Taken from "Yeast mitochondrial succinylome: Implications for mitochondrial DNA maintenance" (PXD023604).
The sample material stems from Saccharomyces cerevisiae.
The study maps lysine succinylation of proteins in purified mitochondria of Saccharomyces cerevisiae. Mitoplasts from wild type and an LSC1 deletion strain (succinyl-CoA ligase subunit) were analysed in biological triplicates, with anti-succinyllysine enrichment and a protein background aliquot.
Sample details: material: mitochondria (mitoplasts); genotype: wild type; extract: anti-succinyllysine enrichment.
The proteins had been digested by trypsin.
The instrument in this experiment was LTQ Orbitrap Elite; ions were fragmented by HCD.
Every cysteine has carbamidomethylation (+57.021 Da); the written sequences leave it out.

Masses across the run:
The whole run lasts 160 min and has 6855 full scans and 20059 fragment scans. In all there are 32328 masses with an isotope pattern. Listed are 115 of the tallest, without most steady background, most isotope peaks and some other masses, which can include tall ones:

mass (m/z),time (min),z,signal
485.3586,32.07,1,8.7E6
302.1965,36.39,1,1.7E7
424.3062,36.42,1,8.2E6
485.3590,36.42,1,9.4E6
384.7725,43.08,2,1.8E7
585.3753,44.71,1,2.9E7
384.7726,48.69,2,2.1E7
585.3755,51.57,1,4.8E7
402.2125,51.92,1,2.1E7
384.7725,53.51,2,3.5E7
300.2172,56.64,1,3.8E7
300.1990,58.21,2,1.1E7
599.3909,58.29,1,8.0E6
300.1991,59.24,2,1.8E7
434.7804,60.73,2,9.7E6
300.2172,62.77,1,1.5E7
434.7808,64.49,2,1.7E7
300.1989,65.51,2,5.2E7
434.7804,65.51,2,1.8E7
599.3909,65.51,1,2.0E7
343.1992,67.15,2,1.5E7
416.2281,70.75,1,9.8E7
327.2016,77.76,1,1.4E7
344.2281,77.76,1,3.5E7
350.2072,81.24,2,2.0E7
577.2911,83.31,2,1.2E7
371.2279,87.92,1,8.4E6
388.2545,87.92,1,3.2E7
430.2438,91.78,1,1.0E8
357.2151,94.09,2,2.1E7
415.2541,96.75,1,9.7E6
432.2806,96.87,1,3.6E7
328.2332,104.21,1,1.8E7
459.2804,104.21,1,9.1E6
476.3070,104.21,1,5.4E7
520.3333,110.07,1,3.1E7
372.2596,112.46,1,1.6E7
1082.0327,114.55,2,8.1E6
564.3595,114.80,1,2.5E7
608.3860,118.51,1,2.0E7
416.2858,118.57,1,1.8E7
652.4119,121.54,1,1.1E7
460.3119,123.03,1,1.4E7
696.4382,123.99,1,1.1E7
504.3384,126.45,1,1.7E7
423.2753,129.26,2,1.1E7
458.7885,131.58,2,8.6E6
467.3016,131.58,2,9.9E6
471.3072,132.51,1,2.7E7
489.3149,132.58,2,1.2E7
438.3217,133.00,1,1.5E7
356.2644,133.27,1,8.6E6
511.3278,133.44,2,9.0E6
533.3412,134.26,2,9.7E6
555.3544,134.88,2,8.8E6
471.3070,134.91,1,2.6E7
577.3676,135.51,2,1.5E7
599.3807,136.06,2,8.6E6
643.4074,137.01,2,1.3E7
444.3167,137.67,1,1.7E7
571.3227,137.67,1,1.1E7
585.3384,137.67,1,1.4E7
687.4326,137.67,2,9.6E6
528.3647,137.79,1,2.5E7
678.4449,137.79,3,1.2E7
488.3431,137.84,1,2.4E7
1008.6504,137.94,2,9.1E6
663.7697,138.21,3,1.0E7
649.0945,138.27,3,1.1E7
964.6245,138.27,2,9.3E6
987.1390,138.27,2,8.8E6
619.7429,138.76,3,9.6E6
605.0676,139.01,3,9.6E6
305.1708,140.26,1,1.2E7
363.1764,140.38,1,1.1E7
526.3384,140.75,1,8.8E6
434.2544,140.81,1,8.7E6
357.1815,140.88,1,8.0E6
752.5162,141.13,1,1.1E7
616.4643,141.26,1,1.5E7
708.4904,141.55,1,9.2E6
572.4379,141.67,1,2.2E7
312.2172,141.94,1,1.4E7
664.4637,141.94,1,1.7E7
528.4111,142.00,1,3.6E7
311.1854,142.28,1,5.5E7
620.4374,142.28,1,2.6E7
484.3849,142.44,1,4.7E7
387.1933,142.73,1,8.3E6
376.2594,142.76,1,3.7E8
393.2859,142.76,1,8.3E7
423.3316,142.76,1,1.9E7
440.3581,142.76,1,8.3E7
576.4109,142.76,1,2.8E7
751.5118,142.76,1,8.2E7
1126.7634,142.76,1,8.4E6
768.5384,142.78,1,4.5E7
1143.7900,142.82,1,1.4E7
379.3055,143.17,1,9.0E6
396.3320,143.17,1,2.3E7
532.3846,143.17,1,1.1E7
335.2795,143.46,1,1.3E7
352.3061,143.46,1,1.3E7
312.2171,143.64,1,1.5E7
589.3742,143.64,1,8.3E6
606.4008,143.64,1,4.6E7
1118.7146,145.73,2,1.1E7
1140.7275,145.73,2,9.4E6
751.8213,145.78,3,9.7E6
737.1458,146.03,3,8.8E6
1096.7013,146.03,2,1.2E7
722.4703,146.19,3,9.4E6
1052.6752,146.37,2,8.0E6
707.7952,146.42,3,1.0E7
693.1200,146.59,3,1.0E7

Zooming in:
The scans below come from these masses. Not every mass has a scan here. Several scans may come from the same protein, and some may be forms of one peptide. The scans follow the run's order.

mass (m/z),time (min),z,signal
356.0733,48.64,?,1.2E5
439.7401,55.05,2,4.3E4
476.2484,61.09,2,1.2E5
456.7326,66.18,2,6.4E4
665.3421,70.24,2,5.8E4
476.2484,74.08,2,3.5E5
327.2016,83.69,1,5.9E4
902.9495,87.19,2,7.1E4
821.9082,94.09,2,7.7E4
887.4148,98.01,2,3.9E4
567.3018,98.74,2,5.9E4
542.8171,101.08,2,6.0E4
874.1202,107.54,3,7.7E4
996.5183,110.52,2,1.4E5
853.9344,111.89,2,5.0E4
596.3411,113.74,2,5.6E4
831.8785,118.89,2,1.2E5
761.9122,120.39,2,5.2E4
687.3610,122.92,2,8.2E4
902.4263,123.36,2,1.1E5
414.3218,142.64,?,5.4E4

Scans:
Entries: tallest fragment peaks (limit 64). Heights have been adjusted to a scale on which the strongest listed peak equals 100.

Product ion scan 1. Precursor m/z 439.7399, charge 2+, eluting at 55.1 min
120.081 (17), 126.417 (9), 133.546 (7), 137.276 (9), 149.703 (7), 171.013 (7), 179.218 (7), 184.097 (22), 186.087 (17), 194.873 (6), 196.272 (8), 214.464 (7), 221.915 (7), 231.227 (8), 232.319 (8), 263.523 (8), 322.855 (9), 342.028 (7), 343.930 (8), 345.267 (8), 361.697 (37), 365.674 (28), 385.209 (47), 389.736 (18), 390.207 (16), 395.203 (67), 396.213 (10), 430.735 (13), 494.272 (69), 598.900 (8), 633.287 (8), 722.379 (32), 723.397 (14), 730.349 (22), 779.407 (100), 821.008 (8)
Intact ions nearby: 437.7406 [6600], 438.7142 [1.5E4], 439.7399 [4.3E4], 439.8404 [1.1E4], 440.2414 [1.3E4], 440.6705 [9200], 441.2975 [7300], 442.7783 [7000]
Ions assigned: y3 at 395.20, y4 at 494.27, y5 at 722.38, y5(2+) at 361.70, y6 at 779.41, y6(2+) at 390.21, b3 at 385.21, precursor-H2O(2+) at 430.74
What it could be: {"VGK[+100.0160]VGYR": "98%"}

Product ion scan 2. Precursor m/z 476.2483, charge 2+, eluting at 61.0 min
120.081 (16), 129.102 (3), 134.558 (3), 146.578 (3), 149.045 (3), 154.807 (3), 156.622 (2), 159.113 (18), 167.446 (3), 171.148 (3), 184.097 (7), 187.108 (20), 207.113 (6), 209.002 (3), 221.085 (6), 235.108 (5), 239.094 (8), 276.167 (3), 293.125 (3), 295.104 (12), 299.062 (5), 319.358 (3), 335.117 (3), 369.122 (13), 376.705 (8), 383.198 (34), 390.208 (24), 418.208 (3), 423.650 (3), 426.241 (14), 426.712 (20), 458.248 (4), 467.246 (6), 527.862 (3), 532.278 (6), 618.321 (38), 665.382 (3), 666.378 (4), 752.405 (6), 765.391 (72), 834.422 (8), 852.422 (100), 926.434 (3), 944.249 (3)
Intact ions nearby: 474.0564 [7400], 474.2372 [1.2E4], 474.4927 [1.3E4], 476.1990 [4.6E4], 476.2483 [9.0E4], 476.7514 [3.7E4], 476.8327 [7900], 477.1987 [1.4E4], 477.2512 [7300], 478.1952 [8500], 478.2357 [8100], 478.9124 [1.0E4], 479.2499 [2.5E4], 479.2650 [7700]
Ions assigned: y2 at 276.17, y3 at 390.21, y4 at 618.32, y5 at 765.39, y5(2+) at 383.20, y6 at 852.42, y6(2+) at 426.71, b2 at 187.11, a2 at 159.11, precursor-H2O(2+) at 467.25, internal SF-CO at 207.11, internal SF at 235.11, imm(F) at 120.08
What it could be: {"VSFK[+100.0160]NTR": "99%"}

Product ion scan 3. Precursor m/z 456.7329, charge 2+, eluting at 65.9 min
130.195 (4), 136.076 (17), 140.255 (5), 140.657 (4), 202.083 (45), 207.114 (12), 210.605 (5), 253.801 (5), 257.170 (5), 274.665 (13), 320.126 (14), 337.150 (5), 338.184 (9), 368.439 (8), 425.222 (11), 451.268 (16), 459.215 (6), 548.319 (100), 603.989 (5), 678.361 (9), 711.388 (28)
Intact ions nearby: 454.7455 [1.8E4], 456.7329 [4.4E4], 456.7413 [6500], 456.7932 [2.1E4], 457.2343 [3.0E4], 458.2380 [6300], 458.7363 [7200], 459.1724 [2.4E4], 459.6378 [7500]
Ions assigned: y2 at 338.18, y3 at 451.27, y4 at 548.32, y4(2+) at 274.67, y5 at 711.39, b2 at 202.08, a3 at 337.15, imm(Y) at 136.08
What it could be: {"SNYPIYR": "98%"}

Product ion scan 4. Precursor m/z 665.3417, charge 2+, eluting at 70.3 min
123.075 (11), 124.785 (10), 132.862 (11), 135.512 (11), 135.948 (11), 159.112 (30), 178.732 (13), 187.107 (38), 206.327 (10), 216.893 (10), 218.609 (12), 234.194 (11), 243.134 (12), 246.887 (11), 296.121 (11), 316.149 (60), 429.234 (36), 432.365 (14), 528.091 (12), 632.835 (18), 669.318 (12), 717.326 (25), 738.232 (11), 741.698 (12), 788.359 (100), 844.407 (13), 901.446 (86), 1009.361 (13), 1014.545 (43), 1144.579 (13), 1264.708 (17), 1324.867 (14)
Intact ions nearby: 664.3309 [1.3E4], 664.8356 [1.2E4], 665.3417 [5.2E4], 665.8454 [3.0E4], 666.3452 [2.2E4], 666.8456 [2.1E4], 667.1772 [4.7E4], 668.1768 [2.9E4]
Ions assigned: y6 at 717.33, y7 at 788.36, y8 at 901.45, b2 at 187.11, b3 at 316.15, b4 at 429.23, a2 at 159.11, internal EI at 243.13
What it could be: {"SVEIIANEQGNR": "90%"}

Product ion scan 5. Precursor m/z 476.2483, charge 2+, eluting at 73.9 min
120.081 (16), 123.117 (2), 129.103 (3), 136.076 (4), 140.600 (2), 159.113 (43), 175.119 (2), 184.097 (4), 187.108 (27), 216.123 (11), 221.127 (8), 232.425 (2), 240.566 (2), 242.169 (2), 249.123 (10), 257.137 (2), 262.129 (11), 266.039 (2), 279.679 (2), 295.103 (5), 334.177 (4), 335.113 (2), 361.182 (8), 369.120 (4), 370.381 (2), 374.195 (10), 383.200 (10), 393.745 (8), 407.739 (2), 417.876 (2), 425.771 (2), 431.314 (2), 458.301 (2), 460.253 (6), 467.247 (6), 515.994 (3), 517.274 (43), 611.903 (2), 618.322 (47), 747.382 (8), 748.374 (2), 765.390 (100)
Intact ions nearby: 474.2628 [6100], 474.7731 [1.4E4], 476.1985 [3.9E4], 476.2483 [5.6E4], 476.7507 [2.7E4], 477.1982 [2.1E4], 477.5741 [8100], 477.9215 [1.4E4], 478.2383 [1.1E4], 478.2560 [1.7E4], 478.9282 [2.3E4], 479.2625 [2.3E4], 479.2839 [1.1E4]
The same precursor as scan 2, but 13 min later. Shared peaks include scan 2's b2, y4, y5 and y5(2+).
Ions assigned: y1 at 175.12, y4 at 618.32, y5 at 765.39, y5(2+) at 383.20, b2 at 187.11, b3 at 334.18, y5-H2O at 747.38, y5-H2O(2+) at 374.20, a2 at 159.11, precursor-H2O(2+) at 467.25, imm(F) at 120.08
What it could be: {"VSFK[+100.0160]NTR": "65%"}

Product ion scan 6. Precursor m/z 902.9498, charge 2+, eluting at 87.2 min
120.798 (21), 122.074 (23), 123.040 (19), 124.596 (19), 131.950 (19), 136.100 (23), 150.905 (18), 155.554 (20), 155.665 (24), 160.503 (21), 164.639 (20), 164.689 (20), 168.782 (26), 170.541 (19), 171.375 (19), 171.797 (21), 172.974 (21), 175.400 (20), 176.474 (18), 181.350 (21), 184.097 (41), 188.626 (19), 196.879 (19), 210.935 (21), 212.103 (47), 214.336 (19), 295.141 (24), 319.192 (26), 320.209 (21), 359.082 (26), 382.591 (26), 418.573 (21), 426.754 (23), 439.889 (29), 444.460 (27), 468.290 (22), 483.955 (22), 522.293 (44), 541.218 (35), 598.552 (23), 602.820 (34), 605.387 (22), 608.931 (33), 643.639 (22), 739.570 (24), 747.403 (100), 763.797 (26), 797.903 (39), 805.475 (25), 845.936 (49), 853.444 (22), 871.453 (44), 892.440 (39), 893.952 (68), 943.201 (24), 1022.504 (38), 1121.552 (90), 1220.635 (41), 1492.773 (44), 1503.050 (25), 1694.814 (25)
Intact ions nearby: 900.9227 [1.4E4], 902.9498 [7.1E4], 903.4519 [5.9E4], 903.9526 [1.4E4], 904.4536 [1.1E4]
Ions assigned: y3 at 522.29, y5 at 747.40, y7 at 1022.50, y8 at 1121.55, y9 at 1220.64, y12 at 1492.77, y14(2+) at 845.94, b2 at 212.10, b3-H2O at 295.14, precursor-H2O(2+) at 893.95
What it could be: {"NPTGNTVVM[+15.9949]QPQFK[+100.0160]K": "80%", "NPTGNTVVM[+15.9949]QPQFKK[+100.0160]": "15%"}
The doubt is over which residue is modified.

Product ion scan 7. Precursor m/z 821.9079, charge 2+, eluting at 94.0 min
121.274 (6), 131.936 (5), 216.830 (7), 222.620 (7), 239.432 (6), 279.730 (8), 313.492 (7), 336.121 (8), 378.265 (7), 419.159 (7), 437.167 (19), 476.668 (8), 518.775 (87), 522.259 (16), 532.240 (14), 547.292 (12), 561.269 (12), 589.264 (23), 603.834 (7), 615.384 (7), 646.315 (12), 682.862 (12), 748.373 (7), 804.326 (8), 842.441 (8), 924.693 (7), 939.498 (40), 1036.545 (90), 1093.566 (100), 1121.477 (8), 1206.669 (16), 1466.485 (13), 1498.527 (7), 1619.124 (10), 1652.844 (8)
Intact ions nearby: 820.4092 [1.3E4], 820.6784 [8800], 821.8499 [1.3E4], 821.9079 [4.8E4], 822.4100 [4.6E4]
Ions assigned: y4 at 646.32, y6 at 842.44, y7 at 939.50, y8 at 1036.55, y8(2+) at 518.78, y9 at 1093.57, y9(2+) at 547.29, y10 at 1206.67, y10(2+) at 603.83, y12(2+) at 682.86, b3 at 336.12, b4 at 437.17, b4-H2O at 419.16, b5-H2O at 532.24, b6-H2O at 589.26
What it could be: {"YDGTLGPPPVENK[+100.0160]R": "99%"}

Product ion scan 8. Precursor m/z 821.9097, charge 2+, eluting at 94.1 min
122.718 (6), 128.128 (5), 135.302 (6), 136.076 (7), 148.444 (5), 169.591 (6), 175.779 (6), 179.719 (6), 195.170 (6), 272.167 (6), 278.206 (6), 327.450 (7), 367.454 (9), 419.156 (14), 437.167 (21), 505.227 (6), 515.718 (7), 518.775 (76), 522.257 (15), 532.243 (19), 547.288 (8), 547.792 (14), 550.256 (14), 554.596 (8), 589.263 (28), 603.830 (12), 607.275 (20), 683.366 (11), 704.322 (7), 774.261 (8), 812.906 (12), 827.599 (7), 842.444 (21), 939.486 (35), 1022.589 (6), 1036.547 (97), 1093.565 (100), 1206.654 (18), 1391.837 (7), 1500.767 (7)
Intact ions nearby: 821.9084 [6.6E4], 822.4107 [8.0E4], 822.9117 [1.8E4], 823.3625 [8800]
The same precursor as scan 7 and at about the same time. Recurring here: that scan's y6, y7, y8, y8(2+), y9, y9(2+), y10 and y10(2+).
Ions assigned: y6 at 842.44, y7 at 939.49, y8 at 1036.55, y8(2+) at 518.78, y9 at 1093.57, y9(2+) at 547.29, y10 at 1206.65, y10(2+) at 603.83, b4 at 437.17, b5 at 550.26, b6 at 607.28, b7 at 704.32, b4-H2O at 419.16, b5-H2O at 532.24, b6-H2O at 589.26, a5 at 522.26, precursor-H2O(2+) at 812.91, imm(Y) at 136.08
What it could be: {"YDGTLGPPPVENK[+100.0160]R": "90%"}

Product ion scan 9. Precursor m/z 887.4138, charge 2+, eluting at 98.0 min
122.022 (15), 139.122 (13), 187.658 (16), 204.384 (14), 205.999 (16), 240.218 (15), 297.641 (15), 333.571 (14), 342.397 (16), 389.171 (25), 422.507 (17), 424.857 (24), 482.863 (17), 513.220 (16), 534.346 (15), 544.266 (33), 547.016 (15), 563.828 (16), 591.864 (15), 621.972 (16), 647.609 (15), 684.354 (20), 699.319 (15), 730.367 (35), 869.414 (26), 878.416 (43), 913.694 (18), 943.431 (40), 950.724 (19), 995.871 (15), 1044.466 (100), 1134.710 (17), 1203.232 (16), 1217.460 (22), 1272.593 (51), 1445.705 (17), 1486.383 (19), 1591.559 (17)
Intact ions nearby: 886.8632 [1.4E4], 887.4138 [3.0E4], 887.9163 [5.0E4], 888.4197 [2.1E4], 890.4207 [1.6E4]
Ions assigned: y7 at 943.43, y9 at 1272.59, b4 at 389.17, b6 at 730.37, precursor-H2O(2+) at 878.42, internal SDLK[+100.0160] at 544.27
What it could be: {"VSSDLK[+100.0160]TM[+15.9949]DETLYR": "90%"}

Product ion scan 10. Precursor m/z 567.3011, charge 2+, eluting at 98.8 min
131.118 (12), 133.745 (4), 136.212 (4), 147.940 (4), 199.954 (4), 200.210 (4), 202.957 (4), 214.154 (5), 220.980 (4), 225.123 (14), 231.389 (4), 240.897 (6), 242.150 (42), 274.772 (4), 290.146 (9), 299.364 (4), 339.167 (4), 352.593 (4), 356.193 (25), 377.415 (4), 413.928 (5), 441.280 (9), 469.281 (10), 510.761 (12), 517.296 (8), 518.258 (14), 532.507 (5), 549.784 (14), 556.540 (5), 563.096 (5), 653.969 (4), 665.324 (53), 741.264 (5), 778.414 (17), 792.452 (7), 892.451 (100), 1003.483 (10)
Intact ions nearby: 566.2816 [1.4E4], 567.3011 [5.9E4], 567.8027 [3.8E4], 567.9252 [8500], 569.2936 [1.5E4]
Ions assigned: y2 at 290.15, y3 at 518.26, y4 at 665.32, y5 at 778.41, y6 at 892.45, y7(2+) at 510.76, b2 at 242.15, b3 at 356.19, b4 at 469.28, y7-NH3 at 1003.48, b2-NH3 at 225.12, b3-NH3 at 339.17, a2 at 214.15, a4 at 441.28
What it could be: {"LQNIFK[+100.0160]DR": "99%"}

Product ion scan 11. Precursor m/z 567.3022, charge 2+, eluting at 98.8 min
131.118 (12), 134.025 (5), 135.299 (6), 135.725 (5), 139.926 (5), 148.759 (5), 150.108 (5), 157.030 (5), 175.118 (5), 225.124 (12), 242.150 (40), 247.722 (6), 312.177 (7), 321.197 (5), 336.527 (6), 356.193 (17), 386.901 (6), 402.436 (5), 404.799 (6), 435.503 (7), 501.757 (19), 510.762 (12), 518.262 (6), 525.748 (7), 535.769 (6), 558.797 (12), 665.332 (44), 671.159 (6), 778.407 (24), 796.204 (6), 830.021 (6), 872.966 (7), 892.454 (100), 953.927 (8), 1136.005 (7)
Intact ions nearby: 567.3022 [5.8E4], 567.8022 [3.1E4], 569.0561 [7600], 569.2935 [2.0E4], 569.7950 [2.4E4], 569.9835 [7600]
Same precursor as scan 10 and at about the same time. The peaks in common include scan 10's b2, b3, y3, y4, y5, y6 and y7(2+).
Ions assigned: y1 at 175.12, y3 at 518.26, y4 at 665.33, y5 at 778.41, y6 at 892.45, y7(2+) at 510.76, b2 at 242.15, b3 at 356.19, y7-H2O(2+) at 501.76, b2-NH3 at 225.12, precursor-NH3(2+) at 558.80
What it could be: {"LQNIFK[+100.0160]DR": "99%"}

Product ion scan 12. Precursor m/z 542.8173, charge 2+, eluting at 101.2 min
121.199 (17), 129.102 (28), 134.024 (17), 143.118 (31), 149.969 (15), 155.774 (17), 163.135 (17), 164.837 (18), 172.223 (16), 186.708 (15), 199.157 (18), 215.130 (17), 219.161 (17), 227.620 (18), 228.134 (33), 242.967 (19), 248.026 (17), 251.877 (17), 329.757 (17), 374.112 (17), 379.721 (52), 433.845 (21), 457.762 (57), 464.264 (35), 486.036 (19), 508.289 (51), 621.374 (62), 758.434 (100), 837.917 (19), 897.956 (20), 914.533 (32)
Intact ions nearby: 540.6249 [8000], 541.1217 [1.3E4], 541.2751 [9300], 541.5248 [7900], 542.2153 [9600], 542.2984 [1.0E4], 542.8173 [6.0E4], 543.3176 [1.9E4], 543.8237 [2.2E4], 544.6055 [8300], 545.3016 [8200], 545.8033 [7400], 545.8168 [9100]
Ions assigned: y4 at 508.29, y5 at 621.37, y6 at 758.43, y6(2+) at 379.72, y8 at 914.53, y8(2+) at 457.76, b3 at 228.13, b5 at 464.26, a2 at 143.12
What it could be: {"GLGVHISFVR": "99%"}

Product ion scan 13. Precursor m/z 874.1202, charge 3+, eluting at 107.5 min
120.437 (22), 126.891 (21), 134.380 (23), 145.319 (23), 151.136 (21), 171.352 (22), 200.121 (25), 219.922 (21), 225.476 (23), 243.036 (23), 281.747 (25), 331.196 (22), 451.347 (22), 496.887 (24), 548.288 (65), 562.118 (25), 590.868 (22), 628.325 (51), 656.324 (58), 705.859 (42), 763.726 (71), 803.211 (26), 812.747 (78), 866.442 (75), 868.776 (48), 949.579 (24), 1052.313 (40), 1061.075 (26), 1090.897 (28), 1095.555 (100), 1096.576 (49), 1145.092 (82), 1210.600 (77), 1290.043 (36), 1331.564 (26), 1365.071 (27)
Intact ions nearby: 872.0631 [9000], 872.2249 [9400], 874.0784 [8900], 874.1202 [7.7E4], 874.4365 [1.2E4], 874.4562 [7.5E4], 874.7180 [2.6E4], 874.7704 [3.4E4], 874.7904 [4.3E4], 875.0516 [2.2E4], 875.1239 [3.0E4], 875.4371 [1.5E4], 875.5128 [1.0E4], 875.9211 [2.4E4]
Ions assigned: none
What it could be: no peptide assigned

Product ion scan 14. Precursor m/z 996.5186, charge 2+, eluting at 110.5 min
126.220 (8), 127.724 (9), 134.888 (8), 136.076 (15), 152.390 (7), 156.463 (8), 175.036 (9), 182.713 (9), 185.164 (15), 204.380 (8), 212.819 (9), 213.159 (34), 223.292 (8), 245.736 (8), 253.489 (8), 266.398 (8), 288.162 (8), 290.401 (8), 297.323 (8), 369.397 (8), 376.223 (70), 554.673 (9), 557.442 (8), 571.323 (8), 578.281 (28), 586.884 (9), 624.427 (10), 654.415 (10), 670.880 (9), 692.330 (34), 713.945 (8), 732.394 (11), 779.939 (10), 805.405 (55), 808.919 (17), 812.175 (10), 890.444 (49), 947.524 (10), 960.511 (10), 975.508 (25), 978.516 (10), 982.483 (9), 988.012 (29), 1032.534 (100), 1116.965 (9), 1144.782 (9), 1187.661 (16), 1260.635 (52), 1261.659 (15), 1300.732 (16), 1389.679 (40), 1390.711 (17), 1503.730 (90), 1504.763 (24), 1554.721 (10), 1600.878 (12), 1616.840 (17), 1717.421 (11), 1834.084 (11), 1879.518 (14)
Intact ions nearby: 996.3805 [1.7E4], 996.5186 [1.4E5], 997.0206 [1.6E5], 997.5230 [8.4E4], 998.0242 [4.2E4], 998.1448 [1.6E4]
Ions assigned: y6 at 578.28, y7 at 692.33, y8 at 805.41, y10 at 975.51, y11 at 1032.53, y12 at 1260.64, y13 at 1389.68, y14 at 1503.73, y15 at 1616.84, y15(2+) at 808.92, y16(2+) at 890.44, b2 at 213.16, b3 at 376.22, b6 at 732.39, b7 at 960.51, b11 at 1300.73, a2 at 185.16, precursor-NH3(2+) at 988.01, imm(Y) at 136.08
What it could be: {"IVYLNEK[+100.0160]GGIINGSTGEK": "99%"}

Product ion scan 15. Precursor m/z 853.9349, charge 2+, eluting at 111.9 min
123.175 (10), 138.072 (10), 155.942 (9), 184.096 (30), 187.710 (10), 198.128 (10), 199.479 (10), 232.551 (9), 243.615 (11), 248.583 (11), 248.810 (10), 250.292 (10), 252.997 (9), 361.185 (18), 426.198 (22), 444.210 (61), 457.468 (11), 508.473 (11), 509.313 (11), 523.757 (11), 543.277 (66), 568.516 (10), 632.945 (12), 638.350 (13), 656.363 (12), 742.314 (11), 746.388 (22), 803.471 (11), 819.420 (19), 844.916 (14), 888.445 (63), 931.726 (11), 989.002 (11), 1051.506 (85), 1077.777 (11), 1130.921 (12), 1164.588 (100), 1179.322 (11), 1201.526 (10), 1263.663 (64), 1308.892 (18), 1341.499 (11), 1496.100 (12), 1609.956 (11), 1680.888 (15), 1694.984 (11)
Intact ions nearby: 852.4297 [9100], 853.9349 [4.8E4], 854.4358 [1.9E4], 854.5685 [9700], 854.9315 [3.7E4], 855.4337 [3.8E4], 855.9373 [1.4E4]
Ions assigned: y3 at 361.19, y8 at 888.45, y9 at 1051.51, y10 at 1164.59, y11 at 1263.66, y12(2+) at 746.39, b3 at 444.21, b4 at 543.28, b5 at 656.36, b6 at 819.42, b3-H2O at 426.20, b5-H2O at 638.35
What it could be: {"NTK[+100.0160]VIYGELVEGER": "90%"}

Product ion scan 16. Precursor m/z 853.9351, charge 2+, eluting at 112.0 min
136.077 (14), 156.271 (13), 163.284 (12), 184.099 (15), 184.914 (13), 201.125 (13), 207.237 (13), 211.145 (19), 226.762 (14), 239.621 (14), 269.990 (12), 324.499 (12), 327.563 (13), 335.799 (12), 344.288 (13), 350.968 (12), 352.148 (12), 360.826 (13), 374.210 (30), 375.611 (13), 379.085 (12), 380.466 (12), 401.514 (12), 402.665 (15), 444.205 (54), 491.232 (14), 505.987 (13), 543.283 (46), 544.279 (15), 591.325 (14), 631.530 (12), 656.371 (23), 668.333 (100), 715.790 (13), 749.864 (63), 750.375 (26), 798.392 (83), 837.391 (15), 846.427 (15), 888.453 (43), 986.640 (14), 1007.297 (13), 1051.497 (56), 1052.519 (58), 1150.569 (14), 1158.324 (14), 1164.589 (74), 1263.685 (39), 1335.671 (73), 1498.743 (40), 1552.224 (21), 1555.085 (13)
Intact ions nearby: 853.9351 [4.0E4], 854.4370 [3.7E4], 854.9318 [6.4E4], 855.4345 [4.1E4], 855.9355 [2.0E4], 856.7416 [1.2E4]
The same precursor as scan 15 and at about the same time. Shared peaks include scan 15's b3, b4, b5, y8, y9, y10 and y11.
Ions assigned: y8 at 888.45, y9 at 1051.50, y10 at 1164.59, y11 at 1263.69, b3 at 444.21, b4 at 543.28, b5 at 656.37, imm(Y) at 136.08
What it could be: {"NTK[+100.0160]VIYGELVEGER": "90%"}

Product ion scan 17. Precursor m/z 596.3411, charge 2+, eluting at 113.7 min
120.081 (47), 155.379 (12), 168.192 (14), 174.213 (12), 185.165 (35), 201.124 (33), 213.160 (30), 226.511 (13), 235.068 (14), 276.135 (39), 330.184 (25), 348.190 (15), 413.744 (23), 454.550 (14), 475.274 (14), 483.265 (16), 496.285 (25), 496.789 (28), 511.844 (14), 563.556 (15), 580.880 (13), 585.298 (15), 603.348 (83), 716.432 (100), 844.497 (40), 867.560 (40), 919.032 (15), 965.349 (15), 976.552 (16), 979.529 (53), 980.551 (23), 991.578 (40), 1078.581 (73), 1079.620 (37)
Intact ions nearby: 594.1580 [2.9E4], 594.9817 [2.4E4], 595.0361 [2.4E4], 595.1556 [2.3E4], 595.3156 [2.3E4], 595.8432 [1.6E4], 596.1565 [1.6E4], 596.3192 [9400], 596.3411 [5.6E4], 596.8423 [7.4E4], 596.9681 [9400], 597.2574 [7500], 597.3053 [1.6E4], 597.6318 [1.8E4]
Ions assigned: y4 at 603.35, y5 at 716.43, y6 at 844.50, y7(2+) at 496.29, y8 at 1078.58, b2 at 201.12, b3 at 348.19, y6-H2O(2+) at 413.74, b3-H2O at 330.18, internal FQ at 276.14, imm(F) at 120.08, y7(2+)+i at 496.79
What it could be: {"ISFQLSK[+100.0160]IR": "99%"}

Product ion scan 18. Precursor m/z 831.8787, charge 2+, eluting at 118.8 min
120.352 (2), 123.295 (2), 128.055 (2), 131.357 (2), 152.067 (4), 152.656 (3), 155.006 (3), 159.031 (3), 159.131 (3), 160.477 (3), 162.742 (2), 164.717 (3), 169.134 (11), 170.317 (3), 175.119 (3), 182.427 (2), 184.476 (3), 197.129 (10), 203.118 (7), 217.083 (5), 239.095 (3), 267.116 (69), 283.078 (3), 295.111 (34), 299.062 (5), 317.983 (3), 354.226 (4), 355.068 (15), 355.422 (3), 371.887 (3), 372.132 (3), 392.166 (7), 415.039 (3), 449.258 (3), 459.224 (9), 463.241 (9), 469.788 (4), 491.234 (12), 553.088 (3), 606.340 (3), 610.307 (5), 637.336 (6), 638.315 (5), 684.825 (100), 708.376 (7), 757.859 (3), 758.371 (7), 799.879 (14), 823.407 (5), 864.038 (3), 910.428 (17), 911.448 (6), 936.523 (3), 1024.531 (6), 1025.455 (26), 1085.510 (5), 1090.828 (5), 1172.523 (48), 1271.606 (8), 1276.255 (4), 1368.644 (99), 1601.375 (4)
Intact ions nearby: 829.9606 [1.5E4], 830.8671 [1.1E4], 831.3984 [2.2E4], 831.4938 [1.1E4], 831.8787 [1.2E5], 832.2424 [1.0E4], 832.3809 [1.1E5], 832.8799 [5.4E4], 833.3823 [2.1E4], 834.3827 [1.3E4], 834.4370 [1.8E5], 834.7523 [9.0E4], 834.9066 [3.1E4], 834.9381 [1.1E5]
Ions assigned: y1 at 175.12, y4 at 637.34, y5 at 708.38, y6 at 823.41, y7 at 910.43, y8 at 1025.46, y9 at 1172.52, y10 at 1271.61, y11 at 1368.64, y11(2+) at 684.83, y12(2+) at 758.37, b2 at 295.11, b3 at 392.17, b4 at 491.23, a2 at 267.12, a4 at 463.24, precursor-CH4SO(2+) at 799.88, internal PV-CO at 169.13, internal PV at 197.13, internal PVFD at 459.22
What it could be: {"M[+15.9949]FPVFDSDASFK[+100.0160]R": "99%"}

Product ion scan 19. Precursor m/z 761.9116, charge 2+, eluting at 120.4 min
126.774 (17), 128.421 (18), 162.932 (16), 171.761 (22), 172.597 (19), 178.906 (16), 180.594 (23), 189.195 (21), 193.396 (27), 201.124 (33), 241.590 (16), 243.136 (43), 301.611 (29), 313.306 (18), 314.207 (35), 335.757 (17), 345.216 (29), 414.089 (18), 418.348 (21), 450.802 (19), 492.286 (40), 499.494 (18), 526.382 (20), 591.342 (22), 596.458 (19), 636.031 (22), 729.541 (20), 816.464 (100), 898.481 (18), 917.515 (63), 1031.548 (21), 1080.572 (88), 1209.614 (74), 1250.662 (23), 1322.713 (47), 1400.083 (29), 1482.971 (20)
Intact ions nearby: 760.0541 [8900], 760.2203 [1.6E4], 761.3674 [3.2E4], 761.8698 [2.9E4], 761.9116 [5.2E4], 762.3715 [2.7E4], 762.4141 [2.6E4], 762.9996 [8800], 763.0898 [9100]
Ions assigned: y3 at 345.22, y4 at 492.29, y5 at 591.34, y7 at 816.46, y8 at 917.52, y9 at 1080.57, y10 at 1209.61, y11 at 1322.71, b2 at 201.12, b3 at 314.21, b9 at 1031.55, internal LE at 243.14
What it could be: {"SLLEYTPQVFPTK": "99%"}

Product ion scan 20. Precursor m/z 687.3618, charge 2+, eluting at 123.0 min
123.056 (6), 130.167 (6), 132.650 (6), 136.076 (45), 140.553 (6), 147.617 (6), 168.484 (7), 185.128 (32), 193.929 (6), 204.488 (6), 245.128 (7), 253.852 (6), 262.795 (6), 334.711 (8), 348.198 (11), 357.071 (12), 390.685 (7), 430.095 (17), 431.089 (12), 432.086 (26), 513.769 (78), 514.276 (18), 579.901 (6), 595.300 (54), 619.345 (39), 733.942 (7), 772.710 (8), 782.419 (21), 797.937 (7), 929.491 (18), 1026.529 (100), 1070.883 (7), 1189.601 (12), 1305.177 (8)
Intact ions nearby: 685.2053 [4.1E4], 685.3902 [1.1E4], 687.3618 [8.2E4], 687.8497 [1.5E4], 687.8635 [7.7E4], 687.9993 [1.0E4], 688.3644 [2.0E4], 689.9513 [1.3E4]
Ions assigned: y4 at 619.35, y7 at 1026.53, y7(2+) at 513.77, y8 at 1189.60, y8(2+) at 595.30, b2 at 185.13, internal PF at 245.13, imm(Y) at 136.08
What it could be: {"IAYPFYPFK[+100.0160]K": "65%", "IAYPFYPFKK[+100.0160]": "35%"}
The doubt is over which residue is modified.

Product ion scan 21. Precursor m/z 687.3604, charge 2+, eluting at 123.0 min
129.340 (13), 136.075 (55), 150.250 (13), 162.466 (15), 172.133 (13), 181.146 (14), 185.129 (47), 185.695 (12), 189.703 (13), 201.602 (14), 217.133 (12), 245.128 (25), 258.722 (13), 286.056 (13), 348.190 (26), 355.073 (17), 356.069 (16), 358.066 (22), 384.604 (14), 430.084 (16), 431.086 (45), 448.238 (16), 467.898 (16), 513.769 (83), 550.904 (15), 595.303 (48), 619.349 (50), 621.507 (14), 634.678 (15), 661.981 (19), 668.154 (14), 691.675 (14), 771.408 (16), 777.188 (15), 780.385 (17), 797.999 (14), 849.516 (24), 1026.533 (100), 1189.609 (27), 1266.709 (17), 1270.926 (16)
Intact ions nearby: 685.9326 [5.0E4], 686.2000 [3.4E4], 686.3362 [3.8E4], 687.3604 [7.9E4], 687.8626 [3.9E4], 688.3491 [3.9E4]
Ions assigned: y4 at 619.35, y7 at 1026.53, y7(2+) at 513.77, y8 at 1189.61, y8(2+) at 595.30, b2 at 185.13, b3 at 348.19, internal PF-CO at 217.13, internal PF at 245.13, imm(Y) at 136.08
What it could be: {"IAYPFYPFKK[+100.0160]": "60%", "IAYPFYPFK[+100.0160]K": "25%"}
The doubt is over which residue is modified.

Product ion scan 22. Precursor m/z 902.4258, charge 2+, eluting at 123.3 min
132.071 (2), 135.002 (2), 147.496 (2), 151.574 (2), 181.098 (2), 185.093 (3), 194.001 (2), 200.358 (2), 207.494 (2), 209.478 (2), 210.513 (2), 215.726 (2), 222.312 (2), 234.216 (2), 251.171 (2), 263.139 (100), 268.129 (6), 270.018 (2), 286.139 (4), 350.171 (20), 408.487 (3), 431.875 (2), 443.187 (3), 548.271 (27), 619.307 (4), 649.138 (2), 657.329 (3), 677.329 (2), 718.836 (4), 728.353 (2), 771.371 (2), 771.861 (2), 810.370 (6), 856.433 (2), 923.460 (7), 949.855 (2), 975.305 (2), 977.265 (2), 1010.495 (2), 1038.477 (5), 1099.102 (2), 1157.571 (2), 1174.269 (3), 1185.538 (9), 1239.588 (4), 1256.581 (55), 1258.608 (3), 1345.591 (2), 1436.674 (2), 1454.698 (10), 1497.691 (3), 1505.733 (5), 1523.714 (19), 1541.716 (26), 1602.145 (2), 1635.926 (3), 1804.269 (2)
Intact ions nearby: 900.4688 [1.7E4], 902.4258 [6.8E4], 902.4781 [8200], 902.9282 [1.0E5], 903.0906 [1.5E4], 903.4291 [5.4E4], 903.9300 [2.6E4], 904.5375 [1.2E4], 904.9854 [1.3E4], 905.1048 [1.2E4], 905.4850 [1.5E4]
Ions assigned: y2 at 263.14, y3 at 350.17, y5 at 548.27, y6 at 619.31, b6 at 810.37, b7 at 923.46, b8 at 1038.48, b9 at 1185.54, b10 at 1256.58, b11(2+) at 677.33, b12 at 1454.70, b13 at 1541.72, b13(2+) at 771.37, b12-H2O at 1436.67, b12-H2O(2+) at 718.84, b13-H2O at 1523.71, internal SP at 185.09, internal PTS-H2O at 268.13, internal PTS at 286.14
What it could be: {"LDSEK[+100.0160]HIDFAPTSPF": "90%"}

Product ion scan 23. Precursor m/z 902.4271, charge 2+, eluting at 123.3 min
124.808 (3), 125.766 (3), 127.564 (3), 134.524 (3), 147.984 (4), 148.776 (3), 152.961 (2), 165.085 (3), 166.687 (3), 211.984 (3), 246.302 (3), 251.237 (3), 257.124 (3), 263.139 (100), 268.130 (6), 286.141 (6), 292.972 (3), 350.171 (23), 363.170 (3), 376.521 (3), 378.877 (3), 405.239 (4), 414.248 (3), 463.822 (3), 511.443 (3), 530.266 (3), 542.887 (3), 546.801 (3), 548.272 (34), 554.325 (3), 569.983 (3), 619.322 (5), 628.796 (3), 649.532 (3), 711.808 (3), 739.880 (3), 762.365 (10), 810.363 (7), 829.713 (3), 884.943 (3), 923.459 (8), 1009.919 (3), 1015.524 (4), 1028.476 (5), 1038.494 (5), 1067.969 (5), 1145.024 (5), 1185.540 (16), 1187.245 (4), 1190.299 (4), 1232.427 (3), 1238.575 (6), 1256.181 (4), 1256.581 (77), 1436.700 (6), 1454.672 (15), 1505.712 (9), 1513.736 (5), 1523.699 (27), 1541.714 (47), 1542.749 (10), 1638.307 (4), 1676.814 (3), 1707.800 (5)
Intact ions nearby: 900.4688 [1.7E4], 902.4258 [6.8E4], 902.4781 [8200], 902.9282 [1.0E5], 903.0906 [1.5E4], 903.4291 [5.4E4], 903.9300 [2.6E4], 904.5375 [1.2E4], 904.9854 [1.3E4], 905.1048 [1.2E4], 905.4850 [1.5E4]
The same precursor as scan 22 and at about the same time. Shared peaks include scan 22's b6, b9, b10, b12, b13, y2, y3 and y5.
Ions assigned: y2 at 263.14, y3 at 350.17, y5 at 548.27, b6 at 810.36, b9 at 1185.54, b10 at 1256.58, b10(2+) at 628.80, b12 at 1454.67, b13 at 1541.71, y5-H2O at 530.27, b10-H2O at 1238.58, b13-H2O at 1523.70, internal PTS-H2O at 268.13, internal PTS at 286.14
What it could be: {"LDSEK[+100.0160]HIDFAPTSPF": "90%"}

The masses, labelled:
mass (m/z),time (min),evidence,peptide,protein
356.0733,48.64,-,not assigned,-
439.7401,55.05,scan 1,VGK[+100.0160]VGYR,MRPS35
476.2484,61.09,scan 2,VSFK[+100.0160]NTR,RPL17A (or a close relative)
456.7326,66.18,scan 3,SNYPIYR,RSM28
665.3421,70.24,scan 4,SVEIIANEQGNR,SSB1 (or a close relative)
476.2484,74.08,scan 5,VSFK[+100.0160]NTR (uncertain),"RPL17A (or a close relative), if the peptide is right"
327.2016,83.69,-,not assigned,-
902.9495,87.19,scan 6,NPTGNTVVM[+15.9949]QPQFK[+100.0160]K (site uncertain),RSM28
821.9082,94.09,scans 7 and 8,YDGTLGPPPVENK[+100.0160]R,MRPS35
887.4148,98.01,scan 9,VSSDLK[+100.0160]TM[+15.9949]DETLYR,MRPS35
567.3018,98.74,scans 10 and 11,LQNIFK[+100.0160]DR,MRPS35
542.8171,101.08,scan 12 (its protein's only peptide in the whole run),GLGVHISFVR,GCS1 (rests on one peptide)
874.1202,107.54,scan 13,not assigned,-
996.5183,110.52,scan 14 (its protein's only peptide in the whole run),IVYLNEK[+100.0160]GGIINGSTGEK,"ARG5,6 (rests on one peptide)"
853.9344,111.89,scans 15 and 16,NTK[+100.0160]VIYGELVEGER,MRPS35
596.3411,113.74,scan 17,ISFQLSK[+100.0160]IR,RPS9B (or a close relative)
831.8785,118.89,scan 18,M[+15.9949]FPVFDSDASFK[+100.0160]R,MRPS35
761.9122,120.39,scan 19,SLLEYTPQVFPTK,RSM28
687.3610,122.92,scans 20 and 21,IAYPFYPFK[+100.0160]K (site uncertain),MRPS35
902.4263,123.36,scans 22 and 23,LDSEK[+100.0160]HIDFAPTSPF,RPS9B (or a close relative)
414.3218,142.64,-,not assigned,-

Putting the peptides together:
- Scans 1, 7, 8, 9, 10, 11, 15, 16, 18, 20 and 21: 7 peptides of Small ribosomal subunit protein mS45 (MRPS35, P53292). These scans cover residues 32-41, 111-132, 201-227, 291-304 and 314-320 of its 345 residues.
- Scans 3, 6 and 19: 3 peptides of Small ribosomal subunit protein mS46 (RSM28, Q03430). These scans cover residues 111-125, 209-221 and 236-242 of its 361 residues.
- Scans 17, 22 and 23: 2 peptides of Small ribosomal subunit protein uS4B (RPS9B, P05755). These scans cover residues 45-53 and 150-164 of its 195 residues. Each could also come from a close relative.